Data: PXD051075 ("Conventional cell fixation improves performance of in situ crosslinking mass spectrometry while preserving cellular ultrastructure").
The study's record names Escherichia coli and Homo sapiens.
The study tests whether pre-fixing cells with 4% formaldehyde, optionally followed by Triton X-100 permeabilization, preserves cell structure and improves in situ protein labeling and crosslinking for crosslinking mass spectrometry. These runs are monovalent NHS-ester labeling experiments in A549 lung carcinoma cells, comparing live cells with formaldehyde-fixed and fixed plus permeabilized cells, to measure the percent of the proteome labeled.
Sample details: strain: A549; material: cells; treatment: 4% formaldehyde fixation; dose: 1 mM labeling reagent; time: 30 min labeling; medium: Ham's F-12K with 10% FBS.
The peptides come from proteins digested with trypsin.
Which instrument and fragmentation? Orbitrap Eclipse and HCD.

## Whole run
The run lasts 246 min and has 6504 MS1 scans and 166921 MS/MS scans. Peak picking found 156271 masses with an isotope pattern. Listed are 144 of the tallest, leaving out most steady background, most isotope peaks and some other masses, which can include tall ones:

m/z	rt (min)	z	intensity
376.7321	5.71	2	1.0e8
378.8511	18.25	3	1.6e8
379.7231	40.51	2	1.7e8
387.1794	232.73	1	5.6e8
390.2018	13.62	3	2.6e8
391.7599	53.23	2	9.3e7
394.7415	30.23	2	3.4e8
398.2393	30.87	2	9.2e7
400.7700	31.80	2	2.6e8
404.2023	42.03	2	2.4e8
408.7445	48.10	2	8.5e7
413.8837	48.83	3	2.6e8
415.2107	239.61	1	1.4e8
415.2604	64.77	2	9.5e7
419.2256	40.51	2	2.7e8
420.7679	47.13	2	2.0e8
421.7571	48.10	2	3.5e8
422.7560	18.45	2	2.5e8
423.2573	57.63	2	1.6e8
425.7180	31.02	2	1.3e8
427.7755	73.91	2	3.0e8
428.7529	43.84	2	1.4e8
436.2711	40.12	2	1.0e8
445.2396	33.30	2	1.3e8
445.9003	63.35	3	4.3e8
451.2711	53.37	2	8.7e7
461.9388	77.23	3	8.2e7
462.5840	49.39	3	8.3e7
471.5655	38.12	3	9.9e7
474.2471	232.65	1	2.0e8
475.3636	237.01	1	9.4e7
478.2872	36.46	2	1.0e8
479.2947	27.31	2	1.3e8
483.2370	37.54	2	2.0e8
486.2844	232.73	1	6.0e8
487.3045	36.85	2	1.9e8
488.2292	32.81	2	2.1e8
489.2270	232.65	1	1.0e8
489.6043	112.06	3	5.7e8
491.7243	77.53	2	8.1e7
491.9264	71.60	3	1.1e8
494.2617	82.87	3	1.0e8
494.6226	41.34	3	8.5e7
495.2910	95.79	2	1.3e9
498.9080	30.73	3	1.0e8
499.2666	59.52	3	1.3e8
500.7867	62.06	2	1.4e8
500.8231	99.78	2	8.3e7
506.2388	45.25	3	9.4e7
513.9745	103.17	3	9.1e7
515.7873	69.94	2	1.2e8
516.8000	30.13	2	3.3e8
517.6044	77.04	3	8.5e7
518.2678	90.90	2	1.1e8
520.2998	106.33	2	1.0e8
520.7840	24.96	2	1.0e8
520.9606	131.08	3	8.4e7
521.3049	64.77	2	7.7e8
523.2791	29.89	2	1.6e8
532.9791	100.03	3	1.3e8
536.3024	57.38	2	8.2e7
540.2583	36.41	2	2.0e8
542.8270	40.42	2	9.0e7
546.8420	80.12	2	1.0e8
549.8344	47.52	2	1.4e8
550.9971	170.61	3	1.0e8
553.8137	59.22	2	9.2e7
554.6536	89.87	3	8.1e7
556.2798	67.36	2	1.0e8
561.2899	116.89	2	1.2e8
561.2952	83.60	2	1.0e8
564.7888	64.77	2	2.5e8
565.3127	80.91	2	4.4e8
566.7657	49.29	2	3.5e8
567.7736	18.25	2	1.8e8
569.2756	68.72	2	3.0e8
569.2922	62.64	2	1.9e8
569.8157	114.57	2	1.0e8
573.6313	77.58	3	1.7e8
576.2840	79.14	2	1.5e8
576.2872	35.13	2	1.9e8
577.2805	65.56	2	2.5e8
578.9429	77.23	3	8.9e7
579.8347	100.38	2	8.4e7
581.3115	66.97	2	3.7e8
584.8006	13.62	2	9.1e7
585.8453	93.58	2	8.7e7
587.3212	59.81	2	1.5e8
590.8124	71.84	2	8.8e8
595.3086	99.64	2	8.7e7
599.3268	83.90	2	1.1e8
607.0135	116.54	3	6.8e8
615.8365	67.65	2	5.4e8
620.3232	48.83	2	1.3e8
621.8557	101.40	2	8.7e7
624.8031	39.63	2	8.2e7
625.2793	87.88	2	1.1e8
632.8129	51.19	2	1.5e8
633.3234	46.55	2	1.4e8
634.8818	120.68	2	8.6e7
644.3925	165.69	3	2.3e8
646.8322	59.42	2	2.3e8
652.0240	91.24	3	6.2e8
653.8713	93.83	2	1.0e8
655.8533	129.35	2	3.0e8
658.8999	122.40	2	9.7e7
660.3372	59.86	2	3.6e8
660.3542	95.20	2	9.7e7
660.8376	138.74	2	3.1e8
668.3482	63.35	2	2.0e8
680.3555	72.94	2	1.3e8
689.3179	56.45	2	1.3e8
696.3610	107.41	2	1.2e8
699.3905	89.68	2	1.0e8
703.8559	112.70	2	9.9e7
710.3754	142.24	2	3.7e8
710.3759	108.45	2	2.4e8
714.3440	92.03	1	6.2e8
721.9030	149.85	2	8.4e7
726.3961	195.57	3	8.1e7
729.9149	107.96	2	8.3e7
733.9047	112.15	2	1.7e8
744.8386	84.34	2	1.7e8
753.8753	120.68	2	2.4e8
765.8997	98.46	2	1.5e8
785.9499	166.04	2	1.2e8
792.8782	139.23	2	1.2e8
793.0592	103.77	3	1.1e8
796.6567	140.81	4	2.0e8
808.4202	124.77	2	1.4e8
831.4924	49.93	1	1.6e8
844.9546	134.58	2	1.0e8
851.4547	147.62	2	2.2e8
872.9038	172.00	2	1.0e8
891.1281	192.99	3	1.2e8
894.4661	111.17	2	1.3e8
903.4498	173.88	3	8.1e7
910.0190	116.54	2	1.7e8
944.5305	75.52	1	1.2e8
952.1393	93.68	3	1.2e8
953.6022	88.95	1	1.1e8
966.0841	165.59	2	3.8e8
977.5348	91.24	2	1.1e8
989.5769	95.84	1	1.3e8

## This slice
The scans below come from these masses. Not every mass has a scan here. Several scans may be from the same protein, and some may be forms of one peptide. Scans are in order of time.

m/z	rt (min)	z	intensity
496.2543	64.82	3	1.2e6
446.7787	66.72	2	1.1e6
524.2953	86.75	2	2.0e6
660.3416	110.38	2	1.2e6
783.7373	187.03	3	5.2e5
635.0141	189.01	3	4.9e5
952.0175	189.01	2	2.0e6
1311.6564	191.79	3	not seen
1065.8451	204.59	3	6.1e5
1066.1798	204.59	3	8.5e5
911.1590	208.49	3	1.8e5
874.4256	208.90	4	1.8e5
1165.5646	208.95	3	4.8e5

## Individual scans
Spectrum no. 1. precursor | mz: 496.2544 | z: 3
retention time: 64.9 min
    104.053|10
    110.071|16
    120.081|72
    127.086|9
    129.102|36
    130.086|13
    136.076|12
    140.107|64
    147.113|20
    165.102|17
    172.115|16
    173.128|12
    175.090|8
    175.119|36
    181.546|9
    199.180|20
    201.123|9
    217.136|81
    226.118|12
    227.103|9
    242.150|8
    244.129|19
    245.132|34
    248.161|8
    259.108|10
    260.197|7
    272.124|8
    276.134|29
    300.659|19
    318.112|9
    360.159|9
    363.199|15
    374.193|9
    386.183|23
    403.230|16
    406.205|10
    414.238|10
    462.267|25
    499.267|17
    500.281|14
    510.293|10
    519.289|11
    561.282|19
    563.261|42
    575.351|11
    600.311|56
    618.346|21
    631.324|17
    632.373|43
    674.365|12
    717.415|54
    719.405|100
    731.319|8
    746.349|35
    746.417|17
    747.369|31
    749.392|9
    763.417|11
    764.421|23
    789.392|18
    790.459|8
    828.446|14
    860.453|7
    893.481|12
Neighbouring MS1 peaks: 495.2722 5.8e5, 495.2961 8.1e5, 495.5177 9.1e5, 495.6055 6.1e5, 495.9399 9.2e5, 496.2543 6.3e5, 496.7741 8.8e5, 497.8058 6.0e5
Peak identities: y1 175.12; y3 403.23; y4 563.26; y5^2 374.19; b3 386.18; b4 499.27; immonium H 110.07; immonium F 120.08
Putative peptide: FTHIPSGK[Propionyl]C[Carbamidomethyl]LDR
Match probability: 75%
Other candidates: another sequence or form (prob. 25%)
Protein: N-acetylgalactosaminyltransferase 7 (GALNT7, Q86SF2), if the peptide is right

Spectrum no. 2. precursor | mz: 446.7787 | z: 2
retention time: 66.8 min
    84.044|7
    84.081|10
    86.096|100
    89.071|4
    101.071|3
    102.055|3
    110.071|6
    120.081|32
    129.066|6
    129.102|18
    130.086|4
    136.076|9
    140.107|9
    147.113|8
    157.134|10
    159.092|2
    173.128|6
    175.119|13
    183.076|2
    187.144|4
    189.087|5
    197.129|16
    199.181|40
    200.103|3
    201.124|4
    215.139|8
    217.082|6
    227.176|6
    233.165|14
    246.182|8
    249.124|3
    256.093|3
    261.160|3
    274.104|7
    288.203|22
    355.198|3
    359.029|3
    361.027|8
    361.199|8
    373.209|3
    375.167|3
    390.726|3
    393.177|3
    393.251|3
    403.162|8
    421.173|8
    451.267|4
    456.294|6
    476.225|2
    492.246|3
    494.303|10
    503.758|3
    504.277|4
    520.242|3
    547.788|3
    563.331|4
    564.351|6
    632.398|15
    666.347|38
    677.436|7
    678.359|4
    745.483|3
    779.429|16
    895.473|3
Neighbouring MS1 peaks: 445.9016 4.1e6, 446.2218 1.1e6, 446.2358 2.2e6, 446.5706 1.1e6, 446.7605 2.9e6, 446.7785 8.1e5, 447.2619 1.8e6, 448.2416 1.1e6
Peak identities: y1 147.11; y5 632.40; y6 745.48; b2 261.16; y1-H2O 129.10; y1-NH3 130.09; a2 233.17; int STK[Propionyl]-H2O 355.20; int STK[Propionyl] 373.21; immonium K-NH3 84.08; immonium L/I 86.10; immonium F 120.08
Putative peptide: FLSTK[Propionyl]LK
Match probability: 30%
Other candidates: another sequence or form (prob. 70%)
Protein: Apoptosis inhibitor 5 (API5, Q9BZZ5), if the peptide is right

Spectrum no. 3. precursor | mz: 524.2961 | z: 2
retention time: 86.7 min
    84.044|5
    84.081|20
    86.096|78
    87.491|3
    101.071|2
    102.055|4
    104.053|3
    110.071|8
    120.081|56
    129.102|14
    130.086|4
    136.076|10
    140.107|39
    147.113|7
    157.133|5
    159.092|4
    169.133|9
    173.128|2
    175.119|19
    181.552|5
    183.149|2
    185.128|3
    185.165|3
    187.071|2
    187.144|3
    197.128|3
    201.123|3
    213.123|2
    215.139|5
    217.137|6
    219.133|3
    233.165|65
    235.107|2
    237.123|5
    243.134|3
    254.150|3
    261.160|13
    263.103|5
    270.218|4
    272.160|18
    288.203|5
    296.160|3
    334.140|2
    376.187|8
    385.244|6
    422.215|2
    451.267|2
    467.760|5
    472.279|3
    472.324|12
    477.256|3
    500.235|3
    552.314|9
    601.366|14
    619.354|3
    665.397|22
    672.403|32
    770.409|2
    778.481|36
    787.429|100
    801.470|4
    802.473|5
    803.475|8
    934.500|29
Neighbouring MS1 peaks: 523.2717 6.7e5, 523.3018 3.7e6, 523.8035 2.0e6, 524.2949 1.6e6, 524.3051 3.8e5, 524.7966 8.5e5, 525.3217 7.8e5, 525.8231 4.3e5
Peak identities: y1 175.12; y2 288.20; y3 472.32; y4 601.37; y5 672.40; y6 787.43; y7 934.50; b2 261.16; b3 376.19; y6-NH3 770.41; a2 233.17; int DA 187.07; int FD-CO 235.11; int FD 263.10; int FDA 334.14; int DAEK[Propionyl] 500.24; immonium E-H2O 84.04; immonium L/I 86.10; immonium E 102.06; immonium F 120.08
Putative peptide: LFDAEK[Propionyl]IR
Match probability: 90%
Protein: Transcription elongation factor SPT5 (SUPT5H, O00267)

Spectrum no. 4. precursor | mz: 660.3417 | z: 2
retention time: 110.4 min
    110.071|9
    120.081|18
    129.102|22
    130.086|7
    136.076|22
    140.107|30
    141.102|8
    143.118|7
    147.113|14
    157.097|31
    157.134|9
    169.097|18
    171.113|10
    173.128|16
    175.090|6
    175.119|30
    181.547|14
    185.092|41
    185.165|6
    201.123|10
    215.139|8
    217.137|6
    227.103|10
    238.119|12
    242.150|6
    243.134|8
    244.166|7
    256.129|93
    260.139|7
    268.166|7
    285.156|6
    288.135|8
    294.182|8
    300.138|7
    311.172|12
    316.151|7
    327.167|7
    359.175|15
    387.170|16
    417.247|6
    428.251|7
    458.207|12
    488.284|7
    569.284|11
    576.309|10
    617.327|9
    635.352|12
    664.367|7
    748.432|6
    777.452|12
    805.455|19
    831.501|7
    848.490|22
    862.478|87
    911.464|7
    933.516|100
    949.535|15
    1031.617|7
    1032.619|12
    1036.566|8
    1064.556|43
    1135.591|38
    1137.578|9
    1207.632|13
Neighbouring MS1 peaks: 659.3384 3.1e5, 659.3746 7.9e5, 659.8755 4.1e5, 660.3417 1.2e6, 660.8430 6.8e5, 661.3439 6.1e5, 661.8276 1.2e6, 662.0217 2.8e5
Peak identities: y1 175.12; y3 417.25; y4 488.28; y5 635.35; y6 748.43; y7 805.46; y8 862.48; y9 933.52; y10 1064.56; y11 1135.59; b2 185.09; b3 256.13; b4 387.17; b5 458.21; b3-H2O 238.12; a2 157.10; a4 359.18; int PA-CO 141.10; int GL-CO 143.12; int PA 169.10; int GL 171.11; int IE-CO 215.14; int IE 243.13; int PAM 300.14; immonium F 120.08
Putative peptide: SPAMAGGLFAIER
Match probability: 99%
Protein: N-acetylgalactosaminyltransferase 7 (GALNT7, Q86SF2)

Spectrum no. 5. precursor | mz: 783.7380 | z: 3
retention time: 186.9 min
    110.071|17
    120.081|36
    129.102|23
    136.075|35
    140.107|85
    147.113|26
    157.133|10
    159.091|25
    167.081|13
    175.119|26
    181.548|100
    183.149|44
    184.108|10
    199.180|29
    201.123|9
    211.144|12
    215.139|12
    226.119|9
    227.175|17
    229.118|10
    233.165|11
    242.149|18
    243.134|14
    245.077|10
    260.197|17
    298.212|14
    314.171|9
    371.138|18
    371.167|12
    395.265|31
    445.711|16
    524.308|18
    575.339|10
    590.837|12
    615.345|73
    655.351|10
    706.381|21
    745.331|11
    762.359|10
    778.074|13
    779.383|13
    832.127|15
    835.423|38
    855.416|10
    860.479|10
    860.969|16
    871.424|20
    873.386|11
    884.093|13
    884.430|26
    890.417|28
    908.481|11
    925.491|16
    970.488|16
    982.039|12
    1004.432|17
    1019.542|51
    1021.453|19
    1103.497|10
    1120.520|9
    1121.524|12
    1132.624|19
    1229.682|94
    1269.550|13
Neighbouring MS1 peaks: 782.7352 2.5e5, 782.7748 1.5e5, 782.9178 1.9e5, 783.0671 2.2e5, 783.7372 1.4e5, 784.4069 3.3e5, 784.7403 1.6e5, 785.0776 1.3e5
Peak identities: y1 147.11; y2 260.20; y5 575.34; y6 706.38; y7 835.42; y8 1019.54; y9 1132.62; y10 1229.68; y10^2 615.35; b6 762.36; b7 890.42; b8 1021.45; b9 1120.52; y1-H2O 129.10; b6-NH3 745.33; b7-NH3 873.39; b8-NH3 1004.43; b9-NH3 1103.50; int NQQ 371.17; int PIK[Propionyl] 395.27; int PIK[Propionyl]E 524.31; int PIK[Propionyl]EM 655.35; immonium Y 136.08; immonium W 159.09; b9 isotope 1121.52
Putative peptide: LGYWNQQMVPIK[Propionyl]EMTDVLK
Match probability: 90%
Protein: Transcription elongation factor SPT5 (SUPT5H, O00267)

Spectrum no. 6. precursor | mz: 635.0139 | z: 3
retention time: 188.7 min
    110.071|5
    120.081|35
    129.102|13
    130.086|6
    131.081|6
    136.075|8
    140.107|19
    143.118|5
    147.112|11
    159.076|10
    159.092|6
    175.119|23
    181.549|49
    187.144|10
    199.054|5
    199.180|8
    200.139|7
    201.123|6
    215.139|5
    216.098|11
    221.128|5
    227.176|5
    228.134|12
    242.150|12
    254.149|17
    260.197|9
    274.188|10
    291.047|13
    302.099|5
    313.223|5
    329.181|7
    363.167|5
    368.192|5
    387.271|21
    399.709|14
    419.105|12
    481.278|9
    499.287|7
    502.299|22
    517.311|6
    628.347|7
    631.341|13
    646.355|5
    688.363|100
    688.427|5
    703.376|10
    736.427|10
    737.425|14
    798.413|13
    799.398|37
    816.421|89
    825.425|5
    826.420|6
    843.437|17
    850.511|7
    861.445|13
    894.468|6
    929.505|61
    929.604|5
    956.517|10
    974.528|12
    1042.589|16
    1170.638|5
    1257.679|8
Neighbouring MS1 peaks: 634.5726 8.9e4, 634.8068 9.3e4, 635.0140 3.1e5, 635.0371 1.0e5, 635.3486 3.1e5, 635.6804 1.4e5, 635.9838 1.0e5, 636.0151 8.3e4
Peak identities: y1 175.12; y2 274.19; y3 387.27; y4 502.30; y5 631.34; y6 688.36; y7 816.42; y8 929.51; y9 1042.59; y10 1170.64; y11 1257.68; b2 159.08; b4 329.18; b6 499.29; b7 646.36; b9 861.45; b10 974.53; y7-H2O 798.41; y7-NH3 799.40; y7-H2O^2 399.71; b3-H2O 254.15; b5-H2O 368.19; b6-H2O 481.28; b7-H2O 628.35; b9-H2O 843.44; b10-H2O 956.52; a2 131.08; int TL-CO 187.14; int IL-CO 199.18; int TL 215.14; int SQ 216.10; int IL 227.18; int LGG 228.13; int QI 242.15; int GED 302.10; int FSQ 363.17; immonium F 120.08
Putative peptide: GTLGGLFSQILQGEDIVR
Match probability: 99%
Protein: Apoptosis inhibitor 5 (API5, Q9BZZ5)

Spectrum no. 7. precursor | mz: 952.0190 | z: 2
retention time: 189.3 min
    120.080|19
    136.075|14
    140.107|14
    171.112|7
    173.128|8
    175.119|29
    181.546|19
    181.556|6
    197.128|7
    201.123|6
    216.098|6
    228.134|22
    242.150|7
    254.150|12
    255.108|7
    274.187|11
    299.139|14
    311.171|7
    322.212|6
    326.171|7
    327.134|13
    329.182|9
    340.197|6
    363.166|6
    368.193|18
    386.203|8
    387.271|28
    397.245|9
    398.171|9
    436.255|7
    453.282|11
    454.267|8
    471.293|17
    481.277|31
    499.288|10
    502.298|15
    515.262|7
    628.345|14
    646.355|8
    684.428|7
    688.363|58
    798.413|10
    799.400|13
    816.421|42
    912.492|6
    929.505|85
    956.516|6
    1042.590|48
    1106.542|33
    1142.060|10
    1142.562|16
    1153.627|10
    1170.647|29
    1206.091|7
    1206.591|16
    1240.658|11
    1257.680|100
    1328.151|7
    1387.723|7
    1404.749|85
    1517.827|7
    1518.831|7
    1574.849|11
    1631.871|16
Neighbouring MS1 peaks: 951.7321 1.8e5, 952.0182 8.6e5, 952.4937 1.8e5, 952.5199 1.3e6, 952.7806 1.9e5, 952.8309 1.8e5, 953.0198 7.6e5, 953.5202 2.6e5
Same neutral mass as scan 6, at another charge. Shared peaks include scan 6's y3, y4, y6, y7, y8, y9, y10 and y11.
Peak identities: y1 175.12; y2 274.19; y3 387.27; y4 502.30; y6 688.36; y7 816.42; y8 929.51; y9 1042.59; y10 1170.65; y11 1257.68; y12 1404.75; y13 1517.83; y14 1574.85; y15 1631.87; b4 329.18; b5 386.20; b6 499.29; b7 646.36; y7-H2O 798.41; y7-NH3 799.40; y10-NH3 1153.63; y11-NH3 1240.66; y12-NH3 1387.72; b3-H2O 254.15; b4-H2O 311.17; b5-H2O 368.19; b6-H2O 481.28; b7-H2O 628.35; b10-H2O 956.52; a6 471.29; int LG 171.11; int SQ 216.10; int LGG 228.13; int QI 242.15; int FSQ 363.17; immonium F 120.08; y13 isotope 1518.83
Putative peptide: GTLGGLFSQILQGEDIVR
Match probability: 99%
Protein: Apoptosis inhibitor 5 (API5, Q9BZZ5)

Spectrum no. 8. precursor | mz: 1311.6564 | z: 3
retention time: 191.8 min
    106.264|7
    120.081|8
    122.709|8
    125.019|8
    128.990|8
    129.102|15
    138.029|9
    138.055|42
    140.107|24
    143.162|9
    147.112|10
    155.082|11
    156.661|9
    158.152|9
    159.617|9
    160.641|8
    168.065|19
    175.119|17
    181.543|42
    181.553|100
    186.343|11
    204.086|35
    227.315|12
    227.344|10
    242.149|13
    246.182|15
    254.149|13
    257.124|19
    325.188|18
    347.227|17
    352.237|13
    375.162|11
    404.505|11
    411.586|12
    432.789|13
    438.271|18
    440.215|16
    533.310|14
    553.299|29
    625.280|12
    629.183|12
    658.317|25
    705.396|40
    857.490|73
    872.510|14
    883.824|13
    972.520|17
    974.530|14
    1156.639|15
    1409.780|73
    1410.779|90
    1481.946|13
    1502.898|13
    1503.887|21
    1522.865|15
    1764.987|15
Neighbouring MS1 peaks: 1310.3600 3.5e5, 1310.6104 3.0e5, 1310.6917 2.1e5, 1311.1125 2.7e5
Peak identities: y1 147.11; y2 246.18; y3 347.23; y4 533.31; y7 857.49; y8 972.52; y9 1156.64; y12 1409.78; y12^2 705.40; y13 1522.87; y1-H2O 129.10; int PGV 254.15; int PNL 325.19; int PGVK[Propionyl] 438.27; int DPNL 440.22; int PGVK[Propionyl]D 553.30; y12 isotope 1410.78
Putative peptide: SSVGETVYGGSDELSDDITQQQLLPGVK[Propionyl]DPNLWTVK picked at isotope +1
Match probability: 40%
Other candidates: another sequence or form (prob. 60%)
Protein: Transcription elongation factor SPT5 (SUPT5H, O00267), if the peptide is right

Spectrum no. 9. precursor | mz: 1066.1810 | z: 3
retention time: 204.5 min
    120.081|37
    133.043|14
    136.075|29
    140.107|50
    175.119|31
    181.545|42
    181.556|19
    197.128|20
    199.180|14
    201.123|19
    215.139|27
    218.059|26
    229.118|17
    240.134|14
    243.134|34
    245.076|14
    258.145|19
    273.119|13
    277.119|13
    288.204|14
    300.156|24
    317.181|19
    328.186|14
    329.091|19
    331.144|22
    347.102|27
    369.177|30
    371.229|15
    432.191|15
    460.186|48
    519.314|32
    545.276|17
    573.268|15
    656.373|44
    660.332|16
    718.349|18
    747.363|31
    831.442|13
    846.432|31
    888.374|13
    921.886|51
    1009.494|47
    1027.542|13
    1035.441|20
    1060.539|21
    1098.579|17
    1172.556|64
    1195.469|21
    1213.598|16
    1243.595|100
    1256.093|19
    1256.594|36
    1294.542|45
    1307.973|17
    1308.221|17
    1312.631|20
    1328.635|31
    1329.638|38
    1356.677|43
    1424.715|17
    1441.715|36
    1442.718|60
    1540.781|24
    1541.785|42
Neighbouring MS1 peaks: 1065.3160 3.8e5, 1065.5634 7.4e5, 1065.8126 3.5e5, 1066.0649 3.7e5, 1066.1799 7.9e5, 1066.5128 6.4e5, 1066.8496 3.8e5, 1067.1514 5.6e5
Peak identities: y4 519.31; y5 656.37; y8 1027.54; y9 1098.58; y10 1213.60; y11 1328.64; y12 1441.72; y13 1540.78; b2 243.13; b3 300.16; b4 460.19; b5 573.27; a2 215.14; a4 432.19; a5 545.28; int VLD 328.19; int EGC[Carbamidomethyl]-H2O 329.09; int GC[Carbamidomethyl]I 331.14; int EGC[Carbamidomethyl] 347.10; immonium F 120.08; immonium C(cam) 133.04; immonium Y 136.08; y11 isotope 1329.64; y12 isotope 1442.72; y13 isotope 1541.79
Putative peptide: IEGC[Carbamidomethyl]IIGFDEYMNLVLDDAEEIHSK[Propionyl]TK picked at isotope +1
Match probability: 35%
Other candidates: another sequence or form (prob. 65%)
Protein: Small nuclear ribonucleoprotein E (SNRPE, P62304), if the peptide is right

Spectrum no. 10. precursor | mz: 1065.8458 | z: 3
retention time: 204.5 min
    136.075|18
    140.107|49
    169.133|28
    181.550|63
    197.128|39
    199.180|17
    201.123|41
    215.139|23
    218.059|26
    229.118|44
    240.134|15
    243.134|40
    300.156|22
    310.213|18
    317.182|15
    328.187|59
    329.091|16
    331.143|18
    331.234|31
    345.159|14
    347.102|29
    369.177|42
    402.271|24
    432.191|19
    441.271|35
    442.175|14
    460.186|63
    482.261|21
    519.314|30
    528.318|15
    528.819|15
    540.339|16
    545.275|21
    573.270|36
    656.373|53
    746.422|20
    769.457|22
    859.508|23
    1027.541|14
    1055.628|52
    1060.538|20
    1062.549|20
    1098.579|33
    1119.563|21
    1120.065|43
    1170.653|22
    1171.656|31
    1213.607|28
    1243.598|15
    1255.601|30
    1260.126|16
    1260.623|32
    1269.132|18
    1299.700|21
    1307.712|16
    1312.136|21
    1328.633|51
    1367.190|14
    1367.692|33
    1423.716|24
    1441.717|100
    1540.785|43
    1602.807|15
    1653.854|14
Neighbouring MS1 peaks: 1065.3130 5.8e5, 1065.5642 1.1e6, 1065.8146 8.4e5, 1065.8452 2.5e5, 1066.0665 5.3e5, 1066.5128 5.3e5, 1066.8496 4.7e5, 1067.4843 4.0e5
Peak identities: y4 519.31; y5 656.37; y6 769.46; y8 1027.54; y9 1098.58; y10 1213.61; y11 1328.63; y12 1441.72; y13 1540.79; y21^2 1255.60; y22^2 1312.14; b2 243.13; b3 300.16; b4 460.19; b5 573.27; y12-H2O 1423.72; b4-H2O 442.18; a2 215.14; a4 432.19; a5 545.28; int VLD 328.19; int EGC[Carbamidomethyl]-H2O 329.09; int GC[Carbamidomethyl]I 331.14; int EGC[Carbamidomethyl] 347.10; int LVLD 441.27; immonium Y 136.08
Putative peptide: IEGC[Carbamidomethyl]IIGFDEYMNLVLDDAEEIHSK[Propionyl]TK
Match probability: 90%
Protein: Small nuclear ribonucleoprotein E (SNRPE, P62304)

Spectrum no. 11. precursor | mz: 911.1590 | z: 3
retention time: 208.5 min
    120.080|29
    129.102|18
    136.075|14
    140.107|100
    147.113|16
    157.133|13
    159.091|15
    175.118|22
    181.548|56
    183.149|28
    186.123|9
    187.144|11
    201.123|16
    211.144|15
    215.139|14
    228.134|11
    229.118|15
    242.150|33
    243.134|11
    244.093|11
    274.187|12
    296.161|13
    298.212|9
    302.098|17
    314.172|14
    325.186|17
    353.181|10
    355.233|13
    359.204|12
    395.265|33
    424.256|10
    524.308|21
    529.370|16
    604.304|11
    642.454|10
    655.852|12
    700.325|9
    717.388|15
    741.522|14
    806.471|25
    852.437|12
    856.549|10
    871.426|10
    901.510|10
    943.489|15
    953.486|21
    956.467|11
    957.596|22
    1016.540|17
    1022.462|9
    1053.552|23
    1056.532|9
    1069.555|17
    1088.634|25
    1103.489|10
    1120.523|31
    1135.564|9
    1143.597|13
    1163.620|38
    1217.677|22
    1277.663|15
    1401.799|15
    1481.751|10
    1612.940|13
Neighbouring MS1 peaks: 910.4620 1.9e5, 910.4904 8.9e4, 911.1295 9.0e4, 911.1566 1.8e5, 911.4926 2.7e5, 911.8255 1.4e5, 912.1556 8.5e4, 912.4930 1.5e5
Peak identities: y1 147.11; y4 529.37; y5 642.45; y6 741.52; y7 856.55; y8 957.60; y9 1088.63; y10 1217.68; y11 1401.80; y13^2 806.47; b9 1120.52; y1-H2O 129.10; b9-NH3 1103.49; int PIK[Propionyl] 395.27; int PIK[Propionyl]E 524.31; immonium Y 136.08; immonium W 159.09
Putative peptide: LGYWNQQMVPIK[Propionyl]EMTDVLK[Propionyl]VVK
Match probability: 40%
Other candidates: another sequence or form (prob. 60%)
Protein: Transcription elongation factor SPT5 (SUPT5H, O00267), if the peptide is right

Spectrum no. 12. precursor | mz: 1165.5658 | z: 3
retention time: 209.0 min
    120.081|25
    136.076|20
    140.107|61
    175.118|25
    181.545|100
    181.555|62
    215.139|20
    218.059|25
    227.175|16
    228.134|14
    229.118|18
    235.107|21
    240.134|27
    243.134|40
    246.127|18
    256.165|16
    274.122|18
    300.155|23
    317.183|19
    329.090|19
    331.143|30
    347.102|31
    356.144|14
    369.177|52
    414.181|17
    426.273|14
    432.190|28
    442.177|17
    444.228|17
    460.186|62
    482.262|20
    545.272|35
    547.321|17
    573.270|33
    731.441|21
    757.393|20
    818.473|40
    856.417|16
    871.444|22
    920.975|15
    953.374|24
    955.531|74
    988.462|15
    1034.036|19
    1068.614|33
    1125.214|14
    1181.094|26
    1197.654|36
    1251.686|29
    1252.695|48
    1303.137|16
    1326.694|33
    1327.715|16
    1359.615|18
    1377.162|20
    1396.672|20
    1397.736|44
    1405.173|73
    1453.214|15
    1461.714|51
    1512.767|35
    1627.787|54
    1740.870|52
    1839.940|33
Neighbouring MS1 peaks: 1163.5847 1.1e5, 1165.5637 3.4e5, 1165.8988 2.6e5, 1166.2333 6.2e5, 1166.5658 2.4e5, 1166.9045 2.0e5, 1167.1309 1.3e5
Relative to scan 10, this peptide measures about 299.16 Da heavier. The peaks in common include that scan's b2, b3, b4 and b5. Moved by the same mass: scan 10's y4 to 818.47 (y6 here), y5 to 955.53 (y7 here), y6 to 1068.61 (y8 here), y8 to 1326.69 (y10 here), y9 to 1397.74 (y11 here).
Peak identities: y1 175.12; y4 547.32; y5 731.44; y6 818.47; y7 955.53; y8 1068.61; y9 1197.65; y10 1326.69; y11 1397.74; y12 1512.77; y13 1627.79; y14 1740.87; y15 1839.94; y17^2 1034.04; y19^2 1181.09; y21^2 1303.14; y23^2 1405.17; y24^2 1461.71; b2 243.13; b3 300.16; b4 460.19; b5 573.27; y24-NH3^2 1453.21; b4-H2O 442.18; a2 215.14; a4 432.19; a5 545.27; int GC[Carbamidomethyl] 218.06; int II 227.18; int NL 228.13; int LD 229.12; int C[Carbamidomethyl]I-CO 246.13; int C[Carbamidomethyl]I 274.12; int EGC[Carbamidomethyl]-H2O 329.09; int GC[Carbamidomethyl]I 331.14; int EGC[Carbamidomethyl] 347.10; int GC[Carbamidomethyl]II 444.23; immonium F 120.08; immonium Y 136.08
Putative peptide: IEGC[Carbamidomethyl]IIGFDEYMNLVLDDAEEIHSK[Propionyl]TK[Propionyl]SR
Match probability: 90%
Protein: Small nuclear ribonucleoprotein E (SNRPE, P62304)

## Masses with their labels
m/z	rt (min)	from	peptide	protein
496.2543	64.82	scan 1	FTHIPSGK[Propionyl]C[Carbamidomethyl]LDR (uncertain)	GALNT7, if the peptide is right
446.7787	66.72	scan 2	FLSTK[Propionyl]LK (only a guess)	API5, if the peptide is right
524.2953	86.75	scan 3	LFDAEK[Propionyl]IR	SUPT5H
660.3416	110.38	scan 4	SPAMAGGLFAIER	GALNT7
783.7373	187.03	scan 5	LGYWNQQMVPIK[Propionyl]EMTDVLK	SUPT5H
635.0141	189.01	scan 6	GTLGGLFSQILQGEDIVR	API5
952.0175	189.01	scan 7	GTLGGLFSQILQGEDIVR	API5
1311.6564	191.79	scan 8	SSVGETVYGGSDELSDDITQQQLLPGVK[Propionyl]DPNLWTVK picked at isotope +1 (only a guess)	SUPT5H, if the peptide is right
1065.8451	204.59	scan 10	IEGC[Carbamidomethyl]IIGFDEYMNLVLDDAEEIHSK[Propionyl]TK	SNRPE
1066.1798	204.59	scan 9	IEGC[Carbamidomethyl]IIGFDEYMNLVLDDAEEIHSK[Propionyl]TK picked at isotope +1 (only a guess)	SNRPE, if the peptide is right
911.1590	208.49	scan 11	LGYWNQQMVPIK[Propionyl]EMTDVLK[Propionyl]VVK (only a guess)	SUPT5H, if the peptide is right
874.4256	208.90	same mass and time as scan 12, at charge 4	IEGC[Carbamidomethyl]IIGFDEYMNLVLDDAEEIHSK[Propionyl]TK[Propionyl]SR	SNRPE
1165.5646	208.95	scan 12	IEGC[Carbamidomethyl]IIGFDEYMNLVLDDAEEIHSK[Propionyl]TK[Propionyl]SR	SNRPE

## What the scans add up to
- Scans 3 and 5: 2 peptides of Transcription elongation factor SPT5 (SUPT5H, O00267). These scans cover residues 247-265 and 339-346 of its 1087 residues. Scans 8 and 11 may belong here too.
- Scans 10 and 12: 2 peptides of Small nuclear ribonucleoprotein E (SNRPE, P62304). These scans cover residues 43-71 of its 92 residues. Scan 9 may belong here too.